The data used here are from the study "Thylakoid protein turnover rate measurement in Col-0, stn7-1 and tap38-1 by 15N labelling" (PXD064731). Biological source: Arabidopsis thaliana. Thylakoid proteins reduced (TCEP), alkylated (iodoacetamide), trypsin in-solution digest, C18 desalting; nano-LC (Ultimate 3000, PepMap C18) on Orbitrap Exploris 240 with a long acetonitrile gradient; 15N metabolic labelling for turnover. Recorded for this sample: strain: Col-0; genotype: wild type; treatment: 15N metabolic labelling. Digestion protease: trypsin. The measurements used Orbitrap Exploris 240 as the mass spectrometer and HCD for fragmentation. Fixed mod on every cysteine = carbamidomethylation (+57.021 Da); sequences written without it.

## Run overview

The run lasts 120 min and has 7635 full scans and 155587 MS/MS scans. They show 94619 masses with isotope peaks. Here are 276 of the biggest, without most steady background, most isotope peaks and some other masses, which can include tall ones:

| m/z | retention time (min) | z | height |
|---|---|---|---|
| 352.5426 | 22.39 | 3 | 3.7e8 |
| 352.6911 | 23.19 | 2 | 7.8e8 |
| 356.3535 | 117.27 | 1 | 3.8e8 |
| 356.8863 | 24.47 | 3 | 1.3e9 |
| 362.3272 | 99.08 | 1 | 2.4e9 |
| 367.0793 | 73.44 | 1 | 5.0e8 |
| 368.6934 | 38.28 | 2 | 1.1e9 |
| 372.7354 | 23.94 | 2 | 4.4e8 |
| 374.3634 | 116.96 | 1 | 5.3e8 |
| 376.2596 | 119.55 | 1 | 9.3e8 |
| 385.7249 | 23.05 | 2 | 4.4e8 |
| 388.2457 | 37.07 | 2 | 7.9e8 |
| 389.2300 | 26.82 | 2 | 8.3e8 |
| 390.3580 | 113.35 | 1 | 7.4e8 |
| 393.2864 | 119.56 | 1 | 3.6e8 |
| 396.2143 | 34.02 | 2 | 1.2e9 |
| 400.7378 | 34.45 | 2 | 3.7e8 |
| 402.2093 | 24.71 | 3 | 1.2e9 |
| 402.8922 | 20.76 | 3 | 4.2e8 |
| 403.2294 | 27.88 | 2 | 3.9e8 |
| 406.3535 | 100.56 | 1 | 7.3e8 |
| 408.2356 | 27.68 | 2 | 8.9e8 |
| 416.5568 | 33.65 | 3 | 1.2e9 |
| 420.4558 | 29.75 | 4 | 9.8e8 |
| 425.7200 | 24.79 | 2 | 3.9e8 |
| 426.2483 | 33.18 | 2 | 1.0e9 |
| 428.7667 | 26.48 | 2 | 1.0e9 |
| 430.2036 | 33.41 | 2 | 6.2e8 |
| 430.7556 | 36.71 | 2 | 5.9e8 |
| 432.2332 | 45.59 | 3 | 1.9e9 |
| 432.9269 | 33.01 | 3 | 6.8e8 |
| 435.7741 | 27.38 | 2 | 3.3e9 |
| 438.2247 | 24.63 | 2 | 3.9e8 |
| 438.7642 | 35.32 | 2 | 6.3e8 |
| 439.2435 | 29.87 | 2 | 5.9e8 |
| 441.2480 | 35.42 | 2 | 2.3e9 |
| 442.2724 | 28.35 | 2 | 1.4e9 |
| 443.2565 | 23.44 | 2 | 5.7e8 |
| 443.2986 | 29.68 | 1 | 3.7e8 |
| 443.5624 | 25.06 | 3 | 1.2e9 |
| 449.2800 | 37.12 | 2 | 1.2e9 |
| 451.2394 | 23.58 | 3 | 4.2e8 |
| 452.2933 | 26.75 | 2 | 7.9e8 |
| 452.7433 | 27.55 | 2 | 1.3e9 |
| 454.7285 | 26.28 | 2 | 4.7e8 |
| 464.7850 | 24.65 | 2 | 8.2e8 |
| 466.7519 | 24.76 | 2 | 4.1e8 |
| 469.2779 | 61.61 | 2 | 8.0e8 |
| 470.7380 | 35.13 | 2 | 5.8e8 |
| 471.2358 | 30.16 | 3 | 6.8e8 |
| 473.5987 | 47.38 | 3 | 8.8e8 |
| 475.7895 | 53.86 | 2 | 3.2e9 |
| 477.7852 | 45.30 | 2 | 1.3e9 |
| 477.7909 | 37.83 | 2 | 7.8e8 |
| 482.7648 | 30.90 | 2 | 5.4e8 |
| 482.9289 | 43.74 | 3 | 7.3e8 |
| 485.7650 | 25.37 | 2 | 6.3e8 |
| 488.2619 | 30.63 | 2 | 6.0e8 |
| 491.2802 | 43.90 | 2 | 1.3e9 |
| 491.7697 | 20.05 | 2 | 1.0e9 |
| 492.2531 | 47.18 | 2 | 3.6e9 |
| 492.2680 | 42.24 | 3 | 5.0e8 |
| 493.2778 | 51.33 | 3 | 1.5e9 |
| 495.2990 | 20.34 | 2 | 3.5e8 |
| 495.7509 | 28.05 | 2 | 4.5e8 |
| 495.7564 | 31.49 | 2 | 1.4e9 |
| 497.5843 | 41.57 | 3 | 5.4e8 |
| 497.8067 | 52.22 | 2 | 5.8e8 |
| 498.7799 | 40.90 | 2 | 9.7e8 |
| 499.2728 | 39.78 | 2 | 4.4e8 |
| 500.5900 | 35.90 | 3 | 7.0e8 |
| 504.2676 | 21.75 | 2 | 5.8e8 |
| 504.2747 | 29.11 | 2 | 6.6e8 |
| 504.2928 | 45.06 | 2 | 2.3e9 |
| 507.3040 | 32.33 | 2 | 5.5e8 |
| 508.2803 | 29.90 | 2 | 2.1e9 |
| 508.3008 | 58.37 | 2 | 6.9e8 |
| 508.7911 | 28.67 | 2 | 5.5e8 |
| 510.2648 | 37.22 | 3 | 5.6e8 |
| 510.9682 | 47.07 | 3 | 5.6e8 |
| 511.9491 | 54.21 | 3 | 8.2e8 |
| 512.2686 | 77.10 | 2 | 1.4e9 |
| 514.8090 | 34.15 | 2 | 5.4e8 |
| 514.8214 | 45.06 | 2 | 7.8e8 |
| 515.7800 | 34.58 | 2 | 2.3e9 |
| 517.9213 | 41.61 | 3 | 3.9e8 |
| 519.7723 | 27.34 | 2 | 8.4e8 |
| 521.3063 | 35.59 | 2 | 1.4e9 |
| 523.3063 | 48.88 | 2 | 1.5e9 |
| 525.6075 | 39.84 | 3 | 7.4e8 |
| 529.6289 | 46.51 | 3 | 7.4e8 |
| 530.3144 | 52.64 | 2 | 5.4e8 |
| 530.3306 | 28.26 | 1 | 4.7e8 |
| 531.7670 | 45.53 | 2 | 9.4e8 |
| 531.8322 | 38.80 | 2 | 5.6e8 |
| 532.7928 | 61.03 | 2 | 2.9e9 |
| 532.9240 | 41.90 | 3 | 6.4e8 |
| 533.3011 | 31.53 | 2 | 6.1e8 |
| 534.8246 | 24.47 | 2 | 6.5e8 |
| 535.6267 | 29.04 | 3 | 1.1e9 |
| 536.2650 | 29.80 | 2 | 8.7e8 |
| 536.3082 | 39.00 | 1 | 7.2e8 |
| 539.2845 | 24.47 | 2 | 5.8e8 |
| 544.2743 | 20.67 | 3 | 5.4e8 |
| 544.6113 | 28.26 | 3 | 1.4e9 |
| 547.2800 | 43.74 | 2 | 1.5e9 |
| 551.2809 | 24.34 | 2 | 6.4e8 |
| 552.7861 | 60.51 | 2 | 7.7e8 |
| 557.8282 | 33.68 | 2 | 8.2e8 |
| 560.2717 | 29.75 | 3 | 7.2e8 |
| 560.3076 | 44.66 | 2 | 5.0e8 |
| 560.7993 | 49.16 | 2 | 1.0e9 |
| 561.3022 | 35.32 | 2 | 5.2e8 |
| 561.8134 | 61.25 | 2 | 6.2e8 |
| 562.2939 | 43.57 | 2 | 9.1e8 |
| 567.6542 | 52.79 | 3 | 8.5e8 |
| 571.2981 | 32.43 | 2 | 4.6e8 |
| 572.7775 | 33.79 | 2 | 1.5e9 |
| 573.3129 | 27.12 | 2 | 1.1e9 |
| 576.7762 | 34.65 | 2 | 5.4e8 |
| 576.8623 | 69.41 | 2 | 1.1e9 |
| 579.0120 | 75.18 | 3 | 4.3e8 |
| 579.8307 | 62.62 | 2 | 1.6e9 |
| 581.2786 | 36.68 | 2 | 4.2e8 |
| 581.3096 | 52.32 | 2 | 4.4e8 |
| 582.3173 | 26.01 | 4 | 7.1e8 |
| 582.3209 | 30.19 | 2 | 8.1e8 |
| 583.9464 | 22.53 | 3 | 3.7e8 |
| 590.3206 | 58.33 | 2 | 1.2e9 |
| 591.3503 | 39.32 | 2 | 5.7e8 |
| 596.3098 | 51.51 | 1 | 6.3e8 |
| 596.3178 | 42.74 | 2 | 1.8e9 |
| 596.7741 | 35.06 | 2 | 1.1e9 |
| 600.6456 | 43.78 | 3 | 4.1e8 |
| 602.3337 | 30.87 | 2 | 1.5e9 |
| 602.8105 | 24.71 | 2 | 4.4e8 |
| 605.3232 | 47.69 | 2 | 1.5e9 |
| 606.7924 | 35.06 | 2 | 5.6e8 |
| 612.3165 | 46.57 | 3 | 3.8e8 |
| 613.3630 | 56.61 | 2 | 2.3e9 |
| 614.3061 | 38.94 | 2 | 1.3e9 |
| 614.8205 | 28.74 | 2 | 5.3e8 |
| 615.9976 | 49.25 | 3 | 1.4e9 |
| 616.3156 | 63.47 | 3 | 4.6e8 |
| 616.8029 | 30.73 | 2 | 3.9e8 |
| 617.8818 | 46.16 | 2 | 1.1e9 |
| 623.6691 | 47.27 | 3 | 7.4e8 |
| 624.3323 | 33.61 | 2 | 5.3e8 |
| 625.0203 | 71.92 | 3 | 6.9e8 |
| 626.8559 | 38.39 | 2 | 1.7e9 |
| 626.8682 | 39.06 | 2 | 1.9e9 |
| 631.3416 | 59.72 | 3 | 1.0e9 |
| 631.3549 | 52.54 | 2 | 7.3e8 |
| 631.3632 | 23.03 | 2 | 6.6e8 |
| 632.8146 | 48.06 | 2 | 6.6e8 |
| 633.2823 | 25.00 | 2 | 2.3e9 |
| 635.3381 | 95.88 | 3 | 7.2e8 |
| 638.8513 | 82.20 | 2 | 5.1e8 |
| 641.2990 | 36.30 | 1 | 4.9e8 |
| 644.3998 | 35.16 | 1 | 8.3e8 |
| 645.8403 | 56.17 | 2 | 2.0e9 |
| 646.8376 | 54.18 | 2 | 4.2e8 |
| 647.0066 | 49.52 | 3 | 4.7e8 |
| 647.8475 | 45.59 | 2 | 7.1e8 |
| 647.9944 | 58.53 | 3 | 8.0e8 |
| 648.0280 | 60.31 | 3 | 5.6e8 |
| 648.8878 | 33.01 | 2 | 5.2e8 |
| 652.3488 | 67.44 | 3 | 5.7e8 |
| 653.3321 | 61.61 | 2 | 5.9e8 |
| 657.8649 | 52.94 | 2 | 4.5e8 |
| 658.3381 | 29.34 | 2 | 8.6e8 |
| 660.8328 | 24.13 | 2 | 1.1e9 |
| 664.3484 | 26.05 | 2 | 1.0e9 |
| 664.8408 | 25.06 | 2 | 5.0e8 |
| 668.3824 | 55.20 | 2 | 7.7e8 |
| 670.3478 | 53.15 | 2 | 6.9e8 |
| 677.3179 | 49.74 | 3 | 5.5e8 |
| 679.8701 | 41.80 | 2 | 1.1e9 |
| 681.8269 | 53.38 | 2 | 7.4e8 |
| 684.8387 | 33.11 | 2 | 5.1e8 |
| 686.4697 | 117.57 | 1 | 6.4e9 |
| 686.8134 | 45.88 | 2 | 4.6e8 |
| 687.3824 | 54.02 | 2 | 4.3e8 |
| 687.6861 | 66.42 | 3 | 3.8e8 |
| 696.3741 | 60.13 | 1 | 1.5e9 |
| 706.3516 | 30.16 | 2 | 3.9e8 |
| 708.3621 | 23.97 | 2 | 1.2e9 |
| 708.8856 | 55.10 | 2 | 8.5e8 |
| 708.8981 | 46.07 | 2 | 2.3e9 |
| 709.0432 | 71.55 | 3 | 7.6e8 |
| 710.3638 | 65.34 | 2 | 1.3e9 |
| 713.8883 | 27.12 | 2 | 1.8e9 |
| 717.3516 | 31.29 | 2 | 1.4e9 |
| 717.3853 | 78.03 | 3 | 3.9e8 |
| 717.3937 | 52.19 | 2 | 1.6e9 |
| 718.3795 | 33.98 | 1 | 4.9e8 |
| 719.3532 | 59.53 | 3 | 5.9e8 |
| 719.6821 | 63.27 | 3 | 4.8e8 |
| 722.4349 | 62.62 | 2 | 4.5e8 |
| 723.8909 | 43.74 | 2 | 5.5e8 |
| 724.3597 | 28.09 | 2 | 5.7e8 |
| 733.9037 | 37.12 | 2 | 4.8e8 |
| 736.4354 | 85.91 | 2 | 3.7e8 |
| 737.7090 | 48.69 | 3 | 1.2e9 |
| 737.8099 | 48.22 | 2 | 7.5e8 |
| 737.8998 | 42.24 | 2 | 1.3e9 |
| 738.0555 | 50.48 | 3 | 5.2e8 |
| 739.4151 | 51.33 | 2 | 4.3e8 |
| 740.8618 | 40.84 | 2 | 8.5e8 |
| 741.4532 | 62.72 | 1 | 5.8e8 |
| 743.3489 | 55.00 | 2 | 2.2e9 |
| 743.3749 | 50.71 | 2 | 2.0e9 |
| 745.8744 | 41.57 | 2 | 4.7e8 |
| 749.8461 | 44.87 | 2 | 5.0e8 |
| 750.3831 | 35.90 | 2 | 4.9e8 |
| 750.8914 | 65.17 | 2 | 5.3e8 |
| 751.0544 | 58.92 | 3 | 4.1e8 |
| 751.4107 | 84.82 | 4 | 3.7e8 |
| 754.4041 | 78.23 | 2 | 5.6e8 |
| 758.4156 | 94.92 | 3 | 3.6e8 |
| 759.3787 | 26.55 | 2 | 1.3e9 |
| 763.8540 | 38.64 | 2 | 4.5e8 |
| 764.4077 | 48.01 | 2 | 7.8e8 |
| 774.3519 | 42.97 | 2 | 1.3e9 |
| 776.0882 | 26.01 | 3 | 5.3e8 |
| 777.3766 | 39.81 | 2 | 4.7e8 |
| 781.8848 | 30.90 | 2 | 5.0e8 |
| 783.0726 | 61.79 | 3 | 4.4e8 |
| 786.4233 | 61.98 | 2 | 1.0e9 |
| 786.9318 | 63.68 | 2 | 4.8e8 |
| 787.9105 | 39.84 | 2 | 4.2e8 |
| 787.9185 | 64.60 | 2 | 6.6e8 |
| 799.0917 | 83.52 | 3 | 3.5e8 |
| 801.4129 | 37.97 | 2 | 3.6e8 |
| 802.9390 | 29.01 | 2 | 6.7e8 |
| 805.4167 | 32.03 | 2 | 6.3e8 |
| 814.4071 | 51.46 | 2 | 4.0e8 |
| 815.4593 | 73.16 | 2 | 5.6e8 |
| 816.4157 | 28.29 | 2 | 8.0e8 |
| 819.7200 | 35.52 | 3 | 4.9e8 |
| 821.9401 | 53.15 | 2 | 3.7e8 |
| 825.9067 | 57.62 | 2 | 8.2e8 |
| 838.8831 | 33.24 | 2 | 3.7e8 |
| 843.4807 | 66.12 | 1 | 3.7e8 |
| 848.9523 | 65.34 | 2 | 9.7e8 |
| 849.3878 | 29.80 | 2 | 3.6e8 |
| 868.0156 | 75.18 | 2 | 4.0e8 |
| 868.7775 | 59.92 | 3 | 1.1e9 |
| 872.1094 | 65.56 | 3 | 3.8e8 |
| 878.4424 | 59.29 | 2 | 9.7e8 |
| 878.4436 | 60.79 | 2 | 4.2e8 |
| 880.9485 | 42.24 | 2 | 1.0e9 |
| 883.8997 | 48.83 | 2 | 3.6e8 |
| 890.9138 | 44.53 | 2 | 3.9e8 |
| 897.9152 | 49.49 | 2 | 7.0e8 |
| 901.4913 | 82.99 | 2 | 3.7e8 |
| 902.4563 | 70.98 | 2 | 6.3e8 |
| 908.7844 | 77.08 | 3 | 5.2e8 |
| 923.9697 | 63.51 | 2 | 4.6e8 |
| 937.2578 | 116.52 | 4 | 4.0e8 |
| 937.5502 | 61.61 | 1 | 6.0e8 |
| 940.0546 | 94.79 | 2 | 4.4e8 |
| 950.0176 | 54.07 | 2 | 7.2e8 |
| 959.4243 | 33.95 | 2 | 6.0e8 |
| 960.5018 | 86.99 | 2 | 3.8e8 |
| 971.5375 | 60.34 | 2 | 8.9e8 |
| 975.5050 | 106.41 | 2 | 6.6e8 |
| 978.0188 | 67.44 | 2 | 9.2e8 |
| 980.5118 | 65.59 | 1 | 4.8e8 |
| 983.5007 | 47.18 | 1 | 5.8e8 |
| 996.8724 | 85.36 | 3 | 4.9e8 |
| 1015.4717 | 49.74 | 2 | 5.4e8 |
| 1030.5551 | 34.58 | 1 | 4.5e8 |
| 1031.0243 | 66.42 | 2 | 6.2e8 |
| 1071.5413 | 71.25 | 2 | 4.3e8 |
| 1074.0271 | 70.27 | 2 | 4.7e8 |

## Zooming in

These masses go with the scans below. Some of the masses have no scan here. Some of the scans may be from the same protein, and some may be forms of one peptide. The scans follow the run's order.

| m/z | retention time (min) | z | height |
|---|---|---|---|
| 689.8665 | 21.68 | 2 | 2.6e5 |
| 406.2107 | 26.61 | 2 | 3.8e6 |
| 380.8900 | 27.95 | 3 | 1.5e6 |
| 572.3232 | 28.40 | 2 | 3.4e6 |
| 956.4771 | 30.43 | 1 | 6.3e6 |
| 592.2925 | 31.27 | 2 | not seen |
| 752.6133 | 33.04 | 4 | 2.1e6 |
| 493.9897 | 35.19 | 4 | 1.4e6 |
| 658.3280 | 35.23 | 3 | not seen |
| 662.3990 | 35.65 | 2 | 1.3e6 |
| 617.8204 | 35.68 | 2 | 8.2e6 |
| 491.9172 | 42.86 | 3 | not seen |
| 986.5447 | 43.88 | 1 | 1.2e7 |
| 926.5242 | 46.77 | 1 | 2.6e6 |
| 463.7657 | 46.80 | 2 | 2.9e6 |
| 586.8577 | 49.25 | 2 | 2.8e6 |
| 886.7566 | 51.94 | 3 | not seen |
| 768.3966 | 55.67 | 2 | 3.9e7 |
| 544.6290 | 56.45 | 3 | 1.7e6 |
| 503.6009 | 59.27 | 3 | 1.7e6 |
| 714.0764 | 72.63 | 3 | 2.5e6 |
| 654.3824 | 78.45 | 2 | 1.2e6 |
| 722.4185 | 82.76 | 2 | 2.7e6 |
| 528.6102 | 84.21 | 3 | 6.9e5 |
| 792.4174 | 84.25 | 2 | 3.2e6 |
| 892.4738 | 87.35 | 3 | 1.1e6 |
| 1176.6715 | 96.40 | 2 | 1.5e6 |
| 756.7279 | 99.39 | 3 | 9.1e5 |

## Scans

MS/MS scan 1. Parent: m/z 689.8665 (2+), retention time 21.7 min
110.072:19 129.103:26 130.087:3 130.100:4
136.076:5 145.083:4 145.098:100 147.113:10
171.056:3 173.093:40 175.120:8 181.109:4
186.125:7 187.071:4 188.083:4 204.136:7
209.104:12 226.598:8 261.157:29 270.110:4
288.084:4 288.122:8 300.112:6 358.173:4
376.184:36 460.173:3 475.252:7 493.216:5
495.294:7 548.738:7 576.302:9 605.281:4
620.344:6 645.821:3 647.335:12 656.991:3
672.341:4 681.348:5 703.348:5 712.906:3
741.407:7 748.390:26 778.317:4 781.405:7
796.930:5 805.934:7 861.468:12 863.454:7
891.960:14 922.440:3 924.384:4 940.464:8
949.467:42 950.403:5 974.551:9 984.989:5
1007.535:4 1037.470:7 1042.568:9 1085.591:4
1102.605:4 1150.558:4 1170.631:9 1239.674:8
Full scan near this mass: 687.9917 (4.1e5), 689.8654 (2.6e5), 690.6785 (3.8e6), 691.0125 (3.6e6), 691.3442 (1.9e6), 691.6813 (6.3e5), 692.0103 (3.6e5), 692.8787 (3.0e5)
Assignment: HAQGEINAGINVR [0.20] or M(ox)IEKIATDISNK [0.05] or anything else [0.75]
Peak annotations, assuming the first: 175.120: y1, 1042.568: y10, 1170.631: y11, 209.104: b2, 181.109: a2, 681.348: p-NH3++, 110.072: imm H

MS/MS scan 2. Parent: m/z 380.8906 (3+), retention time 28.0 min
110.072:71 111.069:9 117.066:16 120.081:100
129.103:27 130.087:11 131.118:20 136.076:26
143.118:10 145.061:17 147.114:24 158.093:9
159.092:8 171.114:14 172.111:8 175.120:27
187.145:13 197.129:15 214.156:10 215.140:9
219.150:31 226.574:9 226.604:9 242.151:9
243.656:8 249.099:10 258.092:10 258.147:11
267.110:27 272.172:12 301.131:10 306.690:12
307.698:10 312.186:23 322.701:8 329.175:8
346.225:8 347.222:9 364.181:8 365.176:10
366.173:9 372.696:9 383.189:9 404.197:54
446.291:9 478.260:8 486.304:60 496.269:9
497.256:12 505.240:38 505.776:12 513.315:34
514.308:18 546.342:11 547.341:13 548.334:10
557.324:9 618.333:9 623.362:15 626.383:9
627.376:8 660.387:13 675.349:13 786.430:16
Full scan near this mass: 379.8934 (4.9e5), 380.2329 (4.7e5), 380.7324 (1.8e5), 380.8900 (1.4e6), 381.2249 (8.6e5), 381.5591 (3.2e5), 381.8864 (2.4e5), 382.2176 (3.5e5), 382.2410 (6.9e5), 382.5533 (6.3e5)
Assignment: LQIYHPTLR [0.99]
Peak annotations: 175.120: y1, 486.304: y4, 243.656: y4++, 623.362: y5, 312.186: y5++, 786.430: y6, 242.151: b2, 158.093: y1-NH3, 505.776: y8-NH3++, 214.156: a2, 110.072: imm H, 136.076: imm Y

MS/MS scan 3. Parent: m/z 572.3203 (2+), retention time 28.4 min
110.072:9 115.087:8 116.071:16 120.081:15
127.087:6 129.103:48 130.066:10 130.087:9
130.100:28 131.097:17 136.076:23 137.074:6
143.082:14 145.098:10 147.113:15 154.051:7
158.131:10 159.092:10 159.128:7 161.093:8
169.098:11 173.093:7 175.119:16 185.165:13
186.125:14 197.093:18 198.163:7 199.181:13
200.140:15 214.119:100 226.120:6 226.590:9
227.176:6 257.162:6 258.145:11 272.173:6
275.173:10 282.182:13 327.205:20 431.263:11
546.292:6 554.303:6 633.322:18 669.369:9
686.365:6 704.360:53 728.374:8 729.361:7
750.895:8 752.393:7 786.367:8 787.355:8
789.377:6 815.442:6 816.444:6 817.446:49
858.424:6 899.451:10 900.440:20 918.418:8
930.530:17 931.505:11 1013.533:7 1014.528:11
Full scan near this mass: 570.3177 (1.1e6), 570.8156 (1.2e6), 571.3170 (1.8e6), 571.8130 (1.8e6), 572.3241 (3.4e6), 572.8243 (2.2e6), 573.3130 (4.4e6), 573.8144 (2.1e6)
Assignment: VNILASDGVQK [0.99]
Peak annotations: 147.113: y1, 275.173: y2, 431.263: y4, 546.292: y5, 633.322: y6, 704.360: y7, 817.446: y8, 930.530: y9, 214.119: b2, 327.205: b3, 129.103: y1-H2O, 130.087: y1-NH3, 257.162: y2-H2O, 258.145: y2-NH3, 197.093: b2-NH3, 752.393: b8-H2O, 186.125: a2, 199.181: int. IL-CO, 227.176: int. IL

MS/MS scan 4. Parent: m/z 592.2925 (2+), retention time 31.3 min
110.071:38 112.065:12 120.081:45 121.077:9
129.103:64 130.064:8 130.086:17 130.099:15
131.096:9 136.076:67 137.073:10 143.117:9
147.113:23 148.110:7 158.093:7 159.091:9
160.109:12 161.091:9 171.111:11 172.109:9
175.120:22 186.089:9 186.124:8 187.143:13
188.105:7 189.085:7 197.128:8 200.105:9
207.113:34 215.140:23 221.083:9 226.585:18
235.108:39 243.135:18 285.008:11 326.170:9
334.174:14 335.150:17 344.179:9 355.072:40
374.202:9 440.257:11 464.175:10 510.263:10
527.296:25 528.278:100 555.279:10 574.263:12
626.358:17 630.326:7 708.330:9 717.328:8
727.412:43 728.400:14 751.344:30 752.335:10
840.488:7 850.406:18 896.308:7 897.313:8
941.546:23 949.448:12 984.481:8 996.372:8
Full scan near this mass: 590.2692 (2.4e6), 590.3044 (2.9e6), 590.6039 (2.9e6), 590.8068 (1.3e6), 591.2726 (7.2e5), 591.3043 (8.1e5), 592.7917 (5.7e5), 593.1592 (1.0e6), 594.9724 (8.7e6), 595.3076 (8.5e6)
Assignment: YAVVTLSDCR [0.99]
Peak annotations: 175.120: y1, 335.150: y2, 751.344: y6, 850.406: y7, 235.108: b2, 334.174: b3, 158.093: y1-NH3, 207.113: a2, 136.076: imm Y

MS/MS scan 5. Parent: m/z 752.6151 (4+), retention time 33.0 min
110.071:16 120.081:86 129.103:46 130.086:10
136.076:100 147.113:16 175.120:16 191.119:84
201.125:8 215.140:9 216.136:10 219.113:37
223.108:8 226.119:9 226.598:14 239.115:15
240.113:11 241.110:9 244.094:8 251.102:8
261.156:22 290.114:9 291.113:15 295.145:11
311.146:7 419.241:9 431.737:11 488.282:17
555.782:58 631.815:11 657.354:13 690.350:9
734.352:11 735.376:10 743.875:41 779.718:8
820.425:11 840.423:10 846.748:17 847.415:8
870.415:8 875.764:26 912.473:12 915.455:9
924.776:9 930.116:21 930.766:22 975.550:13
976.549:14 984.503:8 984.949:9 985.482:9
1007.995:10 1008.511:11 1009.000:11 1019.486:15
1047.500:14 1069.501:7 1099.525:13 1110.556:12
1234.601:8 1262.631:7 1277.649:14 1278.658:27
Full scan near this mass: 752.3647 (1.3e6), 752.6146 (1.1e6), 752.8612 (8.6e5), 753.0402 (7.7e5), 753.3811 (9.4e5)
Assignment: AFYSNSSLVHLQAGHCPHDEVPEAVNK selected as M+1 [0.85] or anything else [0.15]
Peak annotations: 147.113: y1, 261.156: y2, 216.136: y4++, 657.354: y6, 1234.601: y11, 1019.486: y18++, 779.718: y21+++, 846.748: y23+++, 875.764: y24+++, 930.116: y25+++, 219.113: b2, 870.415: b8, 129.103: y1-H2O, 130.086: y1-NH3, 191.119: a2, 201.125: int. SL, 223.108: int. YS-CO, 251.102: int. YS, 110.071: imm H, 120.081: imm F, 136.076: imm Y

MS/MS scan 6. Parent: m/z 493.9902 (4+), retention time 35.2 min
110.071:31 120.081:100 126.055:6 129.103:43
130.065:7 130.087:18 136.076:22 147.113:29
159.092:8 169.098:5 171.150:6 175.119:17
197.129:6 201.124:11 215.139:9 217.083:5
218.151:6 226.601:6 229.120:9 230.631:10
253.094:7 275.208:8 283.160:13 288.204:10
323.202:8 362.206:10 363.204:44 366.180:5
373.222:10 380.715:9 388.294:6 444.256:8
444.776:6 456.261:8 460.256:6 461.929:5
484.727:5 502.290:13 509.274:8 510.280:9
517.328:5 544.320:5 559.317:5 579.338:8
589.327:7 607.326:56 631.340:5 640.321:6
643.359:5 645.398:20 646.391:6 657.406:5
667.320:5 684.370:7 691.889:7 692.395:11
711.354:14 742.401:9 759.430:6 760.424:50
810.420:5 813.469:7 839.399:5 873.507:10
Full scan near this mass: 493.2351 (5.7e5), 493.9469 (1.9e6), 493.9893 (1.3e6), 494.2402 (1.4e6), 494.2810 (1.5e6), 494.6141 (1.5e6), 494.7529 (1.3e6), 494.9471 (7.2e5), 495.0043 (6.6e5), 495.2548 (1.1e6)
Assignment: LDHQVNFGDHVAMFGSAK [0.99]
Peak annotations: 147.113: y1, 218.151: y2, 362.206: y4, 509.274: y5, 640.321: y6, 711.354: y7, 810.420: y8, 229.120: b2, 366.180: b3, 667.320: b12++, 129.103: y1-H2O, 130.087: y1-NH3, 201.124: a2, 110.071: imm H, 120.081: imm F

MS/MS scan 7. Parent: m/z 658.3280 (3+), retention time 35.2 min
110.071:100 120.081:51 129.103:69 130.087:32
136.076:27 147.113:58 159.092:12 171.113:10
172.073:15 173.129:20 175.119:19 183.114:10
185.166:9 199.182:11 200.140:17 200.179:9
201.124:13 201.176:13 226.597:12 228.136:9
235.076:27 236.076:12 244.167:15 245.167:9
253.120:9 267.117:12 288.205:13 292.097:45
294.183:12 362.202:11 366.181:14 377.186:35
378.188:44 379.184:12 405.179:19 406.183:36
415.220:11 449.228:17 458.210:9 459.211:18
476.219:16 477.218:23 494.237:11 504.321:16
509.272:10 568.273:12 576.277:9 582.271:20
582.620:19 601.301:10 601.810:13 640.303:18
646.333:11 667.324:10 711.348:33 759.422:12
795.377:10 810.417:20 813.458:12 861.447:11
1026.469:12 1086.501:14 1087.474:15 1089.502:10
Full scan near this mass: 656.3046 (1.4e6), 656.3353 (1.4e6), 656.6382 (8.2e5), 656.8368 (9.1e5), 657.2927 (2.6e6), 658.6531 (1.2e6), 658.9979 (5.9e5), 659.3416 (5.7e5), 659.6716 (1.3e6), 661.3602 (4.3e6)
Same neutral mass as scan 6, at another charge and at about the same time. Recurring here: that scan's b3, b12++, y1, y4, y5, y7 and y8.
Assignment: LDHQVNFGDHVAMFGSAK [0.90]
Peak annotations: 147.113: y1, 362.202: y4, 509.272: y5, 640.303: y6, 711.348: y7, 810.417: y8, 366.181: b3, 494.237: b4, 1026.469: b9, 582.271: b10++, 667.324: b12++, 129.103: y1-H2O, 130.087: y1-NH3, 200.140: y2-H2O, 795.377: y15-H2O++, 476.219: b4-H2O, 477.218: b4-NH3, 576.277: b5-NH3, 201.124: a2, 110.071: imm H, 120.081: imm F

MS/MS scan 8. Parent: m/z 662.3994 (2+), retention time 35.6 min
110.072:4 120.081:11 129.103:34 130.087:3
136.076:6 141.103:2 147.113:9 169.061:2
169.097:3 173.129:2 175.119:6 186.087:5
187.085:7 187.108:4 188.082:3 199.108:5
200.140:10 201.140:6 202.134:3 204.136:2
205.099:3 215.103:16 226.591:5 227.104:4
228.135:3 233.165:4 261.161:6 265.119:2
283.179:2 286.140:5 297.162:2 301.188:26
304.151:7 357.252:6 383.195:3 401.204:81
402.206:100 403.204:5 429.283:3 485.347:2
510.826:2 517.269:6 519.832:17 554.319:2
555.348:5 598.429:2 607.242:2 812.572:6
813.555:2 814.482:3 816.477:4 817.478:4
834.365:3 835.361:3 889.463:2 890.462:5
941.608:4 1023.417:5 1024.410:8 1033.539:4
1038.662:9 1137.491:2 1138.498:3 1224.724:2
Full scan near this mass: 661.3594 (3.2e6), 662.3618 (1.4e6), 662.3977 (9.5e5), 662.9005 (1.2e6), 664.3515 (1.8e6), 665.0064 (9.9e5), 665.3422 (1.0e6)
Assignment: VDAPETLLKPIK [0.99]
Peak annotations: 147.113: y1, 357.252: y3, 485.347: y4, 598.429: y5, 812.572: y7, 941.608: y8, 1038.662: y9, 519.832: y9++, 555.348: y10++, 1224.724: y11, 215.103: b2, 286.140: b3, 383.195: b4, 129.103: y1-H2O, 130.087: y1-NH3, 510.826: y9-H2O++, 187.108: a2

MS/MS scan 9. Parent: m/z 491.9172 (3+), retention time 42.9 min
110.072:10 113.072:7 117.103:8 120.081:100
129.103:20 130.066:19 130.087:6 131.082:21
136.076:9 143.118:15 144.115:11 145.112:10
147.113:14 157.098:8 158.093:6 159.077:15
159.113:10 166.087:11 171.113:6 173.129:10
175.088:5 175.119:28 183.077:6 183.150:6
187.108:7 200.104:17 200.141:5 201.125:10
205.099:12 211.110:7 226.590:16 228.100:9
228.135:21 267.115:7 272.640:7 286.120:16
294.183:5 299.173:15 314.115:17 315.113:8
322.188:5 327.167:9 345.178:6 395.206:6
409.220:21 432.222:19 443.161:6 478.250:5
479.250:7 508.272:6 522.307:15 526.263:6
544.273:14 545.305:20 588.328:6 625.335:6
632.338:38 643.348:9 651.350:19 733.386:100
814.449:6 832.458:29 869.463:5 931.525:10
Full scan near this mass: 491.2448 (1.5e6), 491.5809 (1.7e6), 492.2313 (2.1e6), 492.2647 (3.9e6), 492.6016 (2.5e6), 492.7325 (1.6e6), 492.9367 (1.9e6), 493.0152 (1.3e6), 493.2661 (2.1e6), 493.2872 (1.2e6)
Assignment: unknown

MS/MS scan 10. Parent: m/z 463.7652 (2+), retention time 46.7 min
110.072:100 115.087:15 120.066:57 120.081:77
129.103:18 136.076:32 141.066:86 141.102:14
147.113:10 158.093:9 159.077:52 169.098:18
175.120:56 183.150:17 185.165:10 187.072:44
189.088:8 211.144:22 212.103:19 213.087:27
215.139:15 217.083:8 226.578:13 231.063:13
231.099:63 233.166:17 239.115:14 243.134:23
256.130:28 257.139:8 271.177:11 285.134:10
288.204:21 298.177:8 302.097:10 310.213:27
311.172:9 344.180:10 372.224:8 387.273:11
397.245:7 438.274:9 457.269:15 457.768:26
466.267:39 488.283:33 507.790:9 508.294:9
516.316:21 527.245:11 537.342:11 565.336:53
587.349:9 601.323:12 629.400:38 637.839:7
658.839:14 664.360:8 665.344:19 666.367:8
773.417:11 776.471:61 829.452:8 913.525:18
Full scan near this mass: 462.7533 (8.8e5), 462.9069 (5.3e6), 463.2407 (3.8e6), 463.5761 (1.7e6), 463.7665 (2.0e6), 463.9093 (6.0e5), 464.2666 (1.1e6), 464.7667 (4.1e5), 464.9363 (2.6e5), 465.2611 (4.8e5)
Assignment: PASPIVLET [0.99]
Peak annotations: 120.066: y1, 169.098: b2, 256.130: b3, 466.267: b5, 565.336: b6, 231.099: y2-H2O, 344.180: y3-H2O, 141.102: a2, 438.274: a5, 537.342: a6

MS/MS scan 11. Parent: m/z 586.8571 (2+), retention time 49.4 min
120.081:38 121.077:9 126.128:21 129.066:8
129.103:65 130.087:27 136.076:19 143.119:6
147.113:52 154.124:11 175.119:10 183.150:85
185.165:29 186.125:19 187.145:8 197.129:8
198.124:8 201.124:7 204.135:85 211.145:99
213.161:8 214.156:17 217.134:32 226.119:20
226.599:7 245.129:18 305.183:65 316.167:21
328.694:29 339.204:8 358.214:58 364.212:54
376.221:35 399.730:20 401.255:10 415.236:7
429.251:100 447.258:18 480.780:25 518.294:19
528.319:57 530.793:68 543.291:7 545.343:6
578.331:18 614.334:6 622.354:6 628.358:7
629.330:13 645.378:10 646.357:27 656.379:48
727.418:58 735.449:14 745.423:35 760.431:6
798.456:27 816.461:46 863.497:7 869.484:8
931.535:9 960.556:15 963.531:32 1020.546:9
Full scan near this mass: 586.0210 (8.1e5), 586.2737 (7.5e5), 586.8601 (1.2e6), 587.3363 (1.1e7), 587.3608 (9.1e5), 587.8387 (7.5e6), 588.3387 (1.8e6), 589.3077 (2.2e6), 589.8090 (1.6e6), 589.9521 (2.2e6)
Assignment: IVPQLIQFSK [0.90]
Peak annotations: 147.113: y1, 622.354: y5, 735.449: y6, 863.497: y7, 960.556: y8, 480.780: y8++, 213.161: b2, 129.103: y1-H2O, 130.087: y1-NH3, 185.165: a2, 120.081: imm F

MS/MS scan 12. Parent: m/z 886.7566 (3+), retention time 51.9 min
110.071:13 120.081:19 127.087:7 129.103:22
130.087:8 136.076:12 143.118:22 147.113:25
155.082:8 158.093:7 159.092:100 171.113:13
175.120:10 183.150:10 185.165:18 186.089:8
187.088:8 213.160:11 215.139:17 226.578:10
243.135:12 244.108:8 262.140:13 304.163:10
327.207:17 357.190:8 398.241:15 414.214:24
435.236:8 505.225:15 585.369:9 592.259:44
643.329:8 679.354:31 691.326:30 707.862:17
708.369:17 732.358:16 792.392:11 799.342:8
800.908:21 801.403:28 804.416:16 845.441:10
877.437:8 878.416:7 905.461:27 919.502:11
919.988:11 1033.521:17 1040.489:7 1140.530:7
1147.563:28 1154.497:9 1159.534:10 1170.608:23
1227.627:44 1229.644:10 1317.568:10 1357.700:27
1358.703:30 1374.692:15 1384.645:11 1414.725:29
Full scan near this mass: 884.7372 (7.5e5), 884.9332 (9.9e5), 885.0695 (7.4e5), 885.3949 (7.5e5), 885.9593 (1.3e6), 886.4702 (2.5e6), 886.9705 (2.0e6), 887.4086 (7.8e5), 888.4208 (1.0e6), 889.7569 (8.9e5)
Assignment: LETARPEGGELDDICDQIHEVMK selected as M+3 [0.60] or anything else [0.40]
Peak annotations: 147.113: y1, 643.329: y5, 1159.534: y9, 243.135: b2, 1040.489: b10, 129.103: y1-H2O, 130.087: y1-NH3, 215.139: a2, 110.071: imm H

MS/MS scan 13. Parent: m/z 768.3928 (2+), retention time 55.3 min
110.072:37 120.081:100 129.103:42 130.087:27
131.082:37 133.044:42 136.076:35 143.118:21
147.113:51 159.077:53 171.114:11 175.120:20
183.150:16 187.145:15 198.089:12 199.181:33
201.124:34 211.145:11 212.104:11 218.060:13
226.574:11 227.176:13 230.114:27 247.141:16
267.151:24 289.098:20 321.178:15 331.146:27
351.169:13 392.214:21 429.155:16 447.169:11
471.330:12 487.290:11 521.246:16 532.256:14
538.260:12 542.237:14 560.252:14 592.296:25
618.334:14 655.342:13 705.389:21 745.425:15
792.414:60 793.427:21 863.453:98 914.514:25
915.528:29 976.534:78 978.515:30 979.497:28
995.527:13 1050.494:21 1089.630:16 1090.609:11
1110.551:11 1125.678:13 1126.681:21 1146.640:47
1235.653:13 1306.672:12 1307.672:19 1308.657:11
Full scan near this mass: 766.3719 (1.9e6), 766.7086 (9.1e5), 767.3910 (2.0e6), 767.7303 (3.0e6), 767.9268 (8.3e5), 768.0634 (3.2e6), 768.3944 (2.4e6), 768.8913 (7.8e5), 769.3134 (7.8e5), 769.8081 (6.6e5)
Assignment: SAACGLLASLAEASSK [0.99]
Peak annotations: 147.113: y1, 321.178: y3, 392.214: y4, 592.296: y6, 792.414: y8, 863.453: y9, 976.534: y10, 1146.640: y12, 1306.672: y13, 159.077: b2, 230.114: b3, 447.169: b5, 560.252: b6, 129.103: y1-H2O, 130.087: y1-NH3, 212.104: b3-H2O, 429.155: b5-H2O, 542.237: b6-H2O, 131.082: a2, 532.256: a6, 143.118: int. GL-CO, 171.114: int. GL, 199.181: int. LL-CO, 201.124: int. SL, 218.060: int. CG, 227.176: int. LL, 289.098: int. ACG, 331.146: int. CGL, 133.044: imm C(cam)

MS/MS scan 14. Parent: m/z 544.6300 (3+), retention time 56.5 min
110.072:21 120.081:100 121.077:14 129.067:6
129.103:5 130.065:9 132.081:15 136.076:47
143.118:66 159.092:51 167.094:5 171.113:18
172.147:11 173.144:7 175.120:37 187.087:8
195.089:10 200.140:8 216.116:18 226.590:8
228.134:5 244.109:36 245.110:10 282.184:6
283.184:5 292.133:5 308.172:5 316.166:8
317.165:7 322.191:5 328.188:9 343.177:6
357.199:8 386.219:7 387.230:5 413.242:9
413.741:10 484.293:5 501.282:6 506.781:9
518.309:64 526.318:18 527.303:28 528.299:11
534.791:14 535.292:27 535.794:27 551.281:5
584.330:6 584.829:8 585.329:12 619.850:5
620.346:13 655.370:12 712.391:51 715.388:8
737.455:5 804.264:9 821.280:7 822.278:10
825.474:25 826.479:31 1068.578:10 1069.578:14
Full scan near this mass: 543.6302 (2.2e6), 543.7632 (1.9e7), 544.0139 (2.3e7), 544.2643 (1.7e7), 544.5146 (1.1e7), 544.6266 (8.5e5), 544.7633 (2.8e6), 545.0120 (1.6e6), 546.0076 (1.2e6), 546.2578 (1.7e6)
Assignment: no peptide assigned

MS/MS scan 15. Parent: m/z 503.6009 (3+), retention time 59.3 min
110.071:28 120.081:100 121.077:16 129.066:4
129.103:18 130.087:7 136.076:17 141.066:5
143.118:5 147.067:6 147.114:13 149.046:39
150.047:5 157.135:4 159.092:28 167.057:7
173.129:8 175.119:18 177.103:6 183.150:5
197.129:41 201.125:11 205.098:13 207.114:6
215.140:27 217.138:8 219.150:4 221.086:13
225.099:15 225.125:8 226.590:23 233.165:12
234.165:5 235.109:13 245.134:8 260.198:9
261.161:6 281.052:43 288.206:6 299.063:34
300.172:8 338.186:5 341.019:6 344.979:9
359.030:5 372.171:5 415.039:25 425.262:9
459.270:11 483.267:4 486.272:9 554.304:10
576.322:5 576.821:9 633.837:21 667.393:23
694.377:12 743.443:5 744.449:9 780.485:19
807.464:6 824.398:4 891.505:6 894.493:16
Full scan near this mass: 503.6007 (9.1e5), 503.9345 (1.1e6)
Assignment: ELDFSHLLEHLR [0.99]
Peak annotations: 175.119: y1, 288.206: y2, 425.262: y3, 554.304: y4, 667.393: y5, 780.485: y6, 459.270: y7++, 576.322: y9++, 633.837: y10++, 225.125: b2-H2O, 824.398: b7-H2O, 215.140: a2, 338.186: int. SHL, 110.071: imm H, 120.081: imm F

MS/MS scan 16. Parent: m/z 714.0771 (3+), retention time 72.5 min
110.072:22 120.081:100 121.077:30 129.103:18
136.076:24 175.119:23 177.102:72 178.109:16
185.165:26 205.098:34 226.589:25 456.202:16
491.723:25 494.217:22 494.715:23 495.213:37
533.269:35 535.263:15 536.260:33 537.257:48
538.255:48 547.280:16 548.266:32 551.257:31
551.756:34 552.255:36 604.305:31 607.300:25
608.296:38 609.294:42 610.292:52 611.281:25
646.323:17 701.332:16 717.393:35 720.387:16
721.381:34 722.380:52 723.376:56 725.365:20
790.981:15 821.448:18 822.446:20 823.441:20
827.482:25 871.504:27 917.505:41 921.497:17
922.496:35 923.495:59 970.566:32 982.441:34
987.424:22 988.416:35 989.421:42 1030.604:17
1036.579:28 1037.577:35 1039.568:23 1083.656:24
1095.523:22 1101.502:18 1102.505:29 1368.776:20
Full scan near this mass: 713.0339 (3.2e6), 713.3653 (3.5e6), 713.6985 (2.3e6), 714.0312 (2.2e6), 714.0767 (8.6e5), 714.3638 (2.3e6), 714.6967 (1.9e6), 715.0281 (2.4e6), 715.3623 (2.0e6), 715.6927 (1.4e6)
Assignment: GFAGNIVLGDIIVAVDDKPVK [0.90]
Peak annotations: 871.504: y8, 970.566: y9, 1083.656: y10, 1368.776: y13, 790.981: y15++, 205.098: b2, 129.103: y1-H2O, 1039.568: b11-H2O, 177.102: a2, 120.081: imm F

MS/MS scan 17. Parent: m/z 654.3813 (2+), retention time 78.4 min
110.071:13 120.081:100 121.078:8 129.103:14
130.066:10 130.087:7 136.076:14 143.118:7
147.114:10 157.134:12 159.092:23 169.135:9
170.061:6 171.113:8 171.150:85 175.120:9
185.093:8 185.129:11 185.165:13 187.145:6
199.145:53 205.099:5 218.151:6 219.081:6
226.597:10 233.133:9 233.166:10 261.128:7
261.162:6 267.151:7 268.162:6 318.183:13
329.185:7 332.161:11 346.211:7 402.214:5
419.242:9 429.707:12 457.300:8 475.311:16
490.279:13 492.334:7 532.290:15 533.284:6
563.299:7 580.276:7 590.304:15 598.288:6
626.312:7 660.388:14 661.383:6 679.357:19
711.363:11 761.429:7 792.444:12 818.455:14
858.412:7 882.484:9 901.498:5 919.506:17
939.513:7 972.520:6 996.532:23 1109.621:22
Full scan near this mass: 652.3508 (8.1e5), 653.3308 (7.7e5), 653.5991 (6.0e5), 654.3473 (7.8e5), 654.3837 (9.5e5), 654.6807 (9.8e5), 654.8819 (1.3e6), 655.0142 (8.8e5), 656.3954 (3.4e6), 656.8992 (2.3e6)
Assignment: VVLGFLFWQAK [0.99]
Peak annotations: 147.114: y1, 218.151: y2, 346.211: y3, 532.290: y4, 679.357: y5, 792.444: y6, 939.513: y7, 996.532: y8, 1109.621: y9, 199.145: b2, 129.103: y1-H2O, 130.087: y1-NH3, 329.185: y3-NH3, 171.150: a2, 143.118: int. LG-CO, 171.113: int. LG, 205.099: int. GF, 233.166: int. FL-CO, 261.162: int. FL, 318.183: int. LGF, 120.081: imm F, 159.092: imm W

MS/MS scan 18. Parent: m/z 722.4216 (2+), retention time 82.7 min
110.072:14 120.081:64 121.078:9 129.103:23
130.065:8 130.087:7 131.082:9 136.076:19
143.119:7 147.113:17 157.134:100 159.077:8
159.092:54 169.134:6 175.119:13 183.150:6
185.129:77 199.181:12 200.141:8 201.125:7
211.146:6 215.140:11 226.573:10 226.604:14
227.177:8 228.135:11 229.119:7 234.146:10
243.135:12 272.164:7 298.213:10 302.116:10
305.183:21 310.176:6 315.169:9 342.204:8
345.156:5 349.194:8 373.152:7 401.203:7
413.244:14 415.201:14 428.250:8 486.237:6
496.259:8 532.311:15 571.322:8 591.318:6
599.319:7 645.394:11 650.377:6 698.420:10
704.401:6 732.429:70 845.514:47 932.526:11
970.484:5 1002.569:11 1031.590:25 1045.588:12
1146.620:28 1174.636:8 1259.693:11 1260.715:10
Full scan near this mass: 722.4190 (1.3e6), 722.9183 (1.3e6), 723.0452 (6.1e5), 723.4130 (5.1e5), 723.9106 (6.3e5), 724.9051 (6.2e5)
Assignment: ALLDWLSINIASK [0.99]
Peak annotations: 147.113: y1, 234.146: y2, 305.183: y3, 532.311: y5, 645.394: y6, 732.429: y7, 845.514: y8, 1031.590: y9, 1146.620: y10, 1259.693: y11, 185.129: b2, 298.213: b3, 413.244: b4, 599.319: b5, 129.103: y1-H2O, 130.087: y1-NH3, 157.134: a2, 571.322: a5, 131.082: int. AS-CO, 159.077: int. AS, 199.181: int. LL-CO, 200.141: int. IN-CO, 201.125: int. LS, 227.177: int. LL, 228.135: int. IN, 229.119: int. LD, 302.116: int. DW, 315.169: int. SIN, 342.204: int. LLD, 415.201: int. LDW, 428.250: int. LSIN, 159.092: imm W

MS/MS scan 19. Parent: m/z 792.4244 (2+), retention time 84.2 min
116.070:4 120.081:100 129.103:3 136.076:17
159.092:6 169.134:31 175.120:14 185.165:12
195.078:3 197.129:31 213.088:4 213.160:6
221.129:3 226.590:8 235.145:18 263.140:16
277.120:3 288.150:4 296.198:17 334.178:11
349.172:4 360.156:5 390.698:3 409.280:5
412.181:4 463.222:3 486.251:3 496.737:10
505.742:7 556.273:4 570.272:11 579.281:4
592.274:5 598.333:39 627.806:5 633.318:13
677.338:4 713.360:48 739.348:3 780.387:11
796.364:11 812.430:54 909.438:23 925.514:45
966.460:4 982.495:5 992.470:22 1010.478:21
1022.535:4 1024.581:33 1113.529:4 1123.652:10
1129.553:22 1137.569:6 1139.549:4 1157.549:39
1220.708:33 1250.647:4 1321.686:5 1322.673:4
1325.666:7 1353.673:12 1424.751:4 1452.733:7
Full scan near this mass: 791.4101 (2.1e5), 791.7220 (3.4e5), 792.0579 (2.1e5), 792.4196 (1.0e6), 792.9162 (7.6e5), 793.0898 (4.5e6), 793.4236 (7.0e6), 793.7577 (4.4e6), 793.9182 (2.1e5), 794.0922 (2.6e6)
Assignment: VYALDLLGFGWSDK [0.90]
Peak annotations: 349.172: y3, 592.274: y5, 739.348: y6, 796.364: y7, 1022.535: y9, 1137.569: y10, 1250.647: y11, 1321.686: y12, 263.140: b2, 334.178: b3, 1322.673: b12, 129.103: y1-H2O, 235.145: a2, 463.222: int. YALD, 120.081: imm F, 136.076: imm Y, 159.092: imm W

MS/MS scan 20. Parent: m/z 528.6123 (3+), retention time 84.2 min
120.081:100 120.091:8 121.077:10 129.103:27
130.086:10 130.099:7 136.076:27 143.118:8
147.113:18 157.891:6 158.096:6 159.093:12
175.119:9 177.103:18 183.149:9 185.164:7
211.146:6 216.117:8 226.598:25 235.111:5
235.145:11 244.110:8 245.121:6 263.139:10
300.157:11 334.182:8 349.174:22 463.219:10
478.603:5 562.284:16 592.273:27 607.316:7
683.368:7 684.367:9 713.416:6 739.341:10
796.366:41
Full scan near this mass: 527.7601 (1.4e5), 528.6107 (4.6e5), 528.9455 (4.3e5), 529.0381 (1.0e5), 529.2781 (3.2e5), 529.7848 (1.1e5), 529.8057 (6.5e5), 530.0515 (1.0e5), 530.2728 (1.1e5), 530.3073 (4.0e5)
The same neutral mass as scan 19, at another charge and at about the same time. The peaks in common include that scan's b2, b3, y3, y5, y6 and y7.
Assignment: VYALDLLGFGWSDK [0.99]
Peak annotations: 147.113: y1, 349.174: y3, 592.273: y5, 739.341: y6, 796.366: y7, 263.139: b2, 334.182: b3, 562.284: b5, 129.103: y1-H2O, 130.086: y1-NH3, 235.145: a2, 244.110: int. GW, 300.157: int. ALD, 463.219: int. YALD, 120.081: imm F, 136.076: imm Y, 159.093: imm W

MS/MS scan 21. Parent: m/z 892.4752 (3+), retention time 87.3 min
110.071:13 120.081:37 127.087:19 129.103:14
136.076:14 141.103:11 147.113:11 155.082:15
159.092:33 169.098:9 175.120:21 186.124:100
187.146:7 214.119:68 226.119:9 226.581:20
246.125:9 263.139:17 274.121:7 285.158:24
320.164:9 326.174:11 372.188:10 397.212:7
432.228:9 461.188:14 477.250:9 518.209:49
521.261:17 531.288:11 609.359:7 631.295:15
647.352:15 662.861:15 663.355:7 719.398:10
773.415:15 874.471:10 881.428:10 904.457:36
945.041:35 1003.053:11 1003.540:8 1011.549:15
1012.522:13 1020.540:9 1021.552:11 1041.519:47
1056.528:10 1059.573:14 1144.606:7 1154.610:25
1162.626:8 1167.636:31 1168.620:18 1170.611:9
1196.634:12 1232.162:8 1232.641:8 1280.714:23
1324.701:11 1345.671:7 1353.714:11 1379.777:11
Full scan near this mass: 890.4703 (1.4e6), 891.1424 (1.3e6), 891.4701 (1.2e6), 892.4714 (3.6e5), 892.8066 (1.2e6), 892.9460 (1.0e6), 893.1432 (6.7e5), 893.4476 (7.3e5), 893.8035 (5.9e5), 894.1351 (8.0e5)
Assignment: NVASWNDPLDALVLGVHQVGLSGWK [0.99]
Peak annotations: 147.113: y1, 477.250: y4, 647.352: y6, 874.471: y8, 1011.549: y9, 1167.636: y11, 1280.714: y12, 1379.777: y13, 945.041: y18++, 1059.573: y20++, 214.119: b2, 285.158: b3, 372.188: b4, 129.103: y1-H2O, 186.124: a2, 326.174: int. DPL, 397.212: int. PLDA, 609.359: int. PLDALV, 110.071: imm H, 159.092: imm W

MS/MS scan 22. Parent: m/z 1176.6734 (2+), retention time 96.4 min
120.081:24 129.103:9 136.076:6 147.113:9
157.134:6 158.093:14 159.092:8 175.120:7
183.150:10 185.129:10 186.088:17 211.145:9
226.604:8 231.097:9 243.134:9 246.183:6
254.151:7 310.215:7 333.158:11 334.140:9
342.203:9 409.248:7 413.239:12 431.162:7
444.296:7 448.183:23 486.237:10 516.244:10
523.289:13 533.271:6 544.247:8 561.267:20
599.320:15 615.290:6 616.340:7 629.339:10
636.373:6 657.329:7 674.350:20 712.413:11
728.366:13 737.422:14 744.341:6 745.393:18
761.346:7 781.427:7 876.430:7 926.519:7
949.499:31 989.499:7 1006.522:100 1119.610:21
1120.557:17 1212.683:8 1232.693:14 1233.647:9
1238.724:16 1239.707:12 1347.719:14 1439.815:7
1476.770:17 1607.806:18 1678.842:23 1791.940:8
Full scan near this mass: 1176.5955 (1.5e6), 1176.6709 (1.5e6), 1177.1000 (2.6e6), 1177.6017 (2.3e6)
Assignment: ALLDWLSINIASKPASPIVLET selected as M+1 [0.90]
Peak annotations: 926.519: y9, 1212.683: y12, 1439.815: y14, 185.129: b2, 413.239: b4, 599.320: b5, 712.413: b6, 231.097: y2-H2O, 781.427: b7-H2O, 157.134: a2, 159.092: imm W

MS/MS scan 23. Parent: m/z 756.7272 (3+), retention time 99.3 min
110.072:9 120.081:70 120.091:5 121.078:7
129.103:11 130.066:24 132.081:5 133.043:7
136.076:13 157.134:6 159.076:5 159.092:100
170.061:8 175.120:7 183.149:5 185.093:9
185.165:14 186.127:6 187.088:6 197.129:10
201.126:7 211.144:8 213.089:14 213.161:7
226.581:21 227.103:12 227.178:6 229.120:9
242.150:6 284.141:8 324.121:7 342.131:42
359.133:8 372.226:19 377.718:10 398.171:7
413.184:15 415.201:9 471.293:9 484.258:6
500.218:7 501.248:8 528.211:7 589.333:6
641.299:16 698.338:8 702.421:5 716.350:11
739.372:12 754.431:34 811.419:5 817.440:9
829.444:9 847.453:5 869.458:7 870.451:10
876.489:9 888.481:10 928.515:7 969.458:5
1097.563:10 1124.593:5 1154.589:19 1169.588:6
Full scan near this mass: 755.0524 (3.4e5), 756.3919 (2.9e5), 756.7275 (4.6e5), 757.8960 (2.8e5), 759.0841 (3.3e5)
Assignment: MTCPLLLVWGDLDPWVGPAK [0.90]
Peak annotations: 372.226: y4, 471.293: y5, 754.431: y7, 377.718: y7++, 869.458: y8, 1097.563: y10, 1154.589: y11, 716.350: b6, 829.444: b7, 928.515: b8, 129.103: y1-H2O, 201.126: y2-NH3, 698.338: b6-H2O, 811.419: b7-H2O, 484.258: int. CPLL, 133.043: imm C(cam), 159.092: imm W
Looks chimeric with: VLDSNVNQALDVLADILQNSK [z=3] - 213.161: b2, 589.333: y5, 702.421: y6, 817.440: y7, 888.481: y8, 1169.588: b11

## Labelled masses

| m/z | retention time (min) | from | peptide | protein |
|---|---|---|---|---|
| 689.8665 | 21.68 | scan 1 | HAQGEINAGINVR (only a guess) | CCT4, if the peptide is right |
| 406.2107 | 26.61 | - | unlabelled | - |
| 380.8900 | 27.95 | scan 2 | LQIYHPTLR | GATA zinc finger protein (A0A5S9XKC1) |
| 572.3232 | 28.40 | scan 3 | VNILASDGVQK | DEGP8 |
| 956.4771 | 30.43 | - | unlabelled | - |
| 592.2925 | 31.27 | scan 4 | YAVVTLSDCR | GATA zinc finger protein (A0A5S9XKC1) |
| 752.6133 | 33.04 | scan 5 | AFYSNSSLVHLQAGHCPHDEVPEAVNK selected as M+1 | C7A10.830 |
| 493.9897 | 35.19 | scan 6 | LDHQVNFGDHVAMFGSAK | GWD3 |
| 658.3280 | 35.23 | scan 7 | LDHQVNFGDHVAMFGSAK | GWD3 |
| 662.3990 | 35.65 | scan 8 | VDAPETLLKPIK | DEGP8 |
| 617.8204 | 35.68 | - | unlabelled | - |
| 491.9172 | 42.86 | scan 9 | unlabelled | - |
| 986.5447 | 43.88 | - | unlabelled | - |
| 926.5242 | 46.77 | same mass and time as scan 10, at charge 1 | PASPIVLET | C7A10.830 |
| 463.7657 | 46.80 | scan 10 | PASPIVLET | C7A10.830 |
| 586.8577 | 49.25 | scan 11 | IVPQLIQFSK | DEGP8 |
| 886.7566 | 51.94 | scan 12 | LETARPEGGELDDICDQIHEVMK selected as M+3 (uncertain) | GWD3, if the peptide is right |
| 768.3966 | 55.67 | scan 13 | SAACGLLASLAEASSK | GWD3 |
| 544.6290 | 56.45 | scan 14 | unlabelled | - |
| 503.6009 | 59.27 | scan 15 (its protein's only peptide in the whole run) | ELDFSHLLEHLR | COG3 (rests on one peptide) |
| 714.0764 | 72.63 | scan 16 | GFAGNIVLGDIIVAVDDKPVK | DEGP8 |
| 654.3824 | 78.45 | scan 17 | VVLGFLFWQAK | C7A10.830 |
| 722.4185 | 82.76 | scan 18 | ALLDWLSINIASK | C7A10.830 |
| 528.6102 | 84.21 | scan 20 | VYALDLLGFGWSDK | C7A10.830 |
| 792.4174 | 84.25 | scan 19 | VYALDLLGFGWSDK | C7A10.830 |
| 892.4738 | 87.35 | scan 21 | NVASWNDPLDALVLGVHQVGLSGWK | GWD3 |
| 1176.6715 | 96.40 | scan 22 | ALLDWLSINIASKPASPIVLET selected as M+1 | C7A10.830 |
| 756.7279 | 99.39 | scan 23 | MTCPLLLVWGDLDPWVGPAK | C7A10.830 |

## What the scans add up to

- Scans 2 and 4: 2 peptides of GATA zinc finger protein (At3g52610, A0A5S9XKC1). These scans cover residues 55-63 and 301-310 of its 475 residues.
- Scans 3, 8, 11 and 16: 4 peptides of Protease Do-like 8, chloroplastic (DEGP8, Q9LU10). These scans cover residues 190-200, 220-231, 332-341 and 388-408 of its 448 residues.
- Scans 5, 10, 17, 18, 19, 20, 22 and 23: 7 peptides of Alpha/beta-Hydrolases superfamily protein (C7A10.830, O23227). These scans cover residues 128-141, 232-242, 305-324 and 330-378 of its 378 residues.
- Scans 6, 7, 13 and 21: 3 peptides of Phosphoglucan, water dikinase, chloroplastic (GWD3, Q6ZY51). These scans cover residues 80-97, 558-582 and 880-895 of its 1196 residues. Scan 12 may belong here too.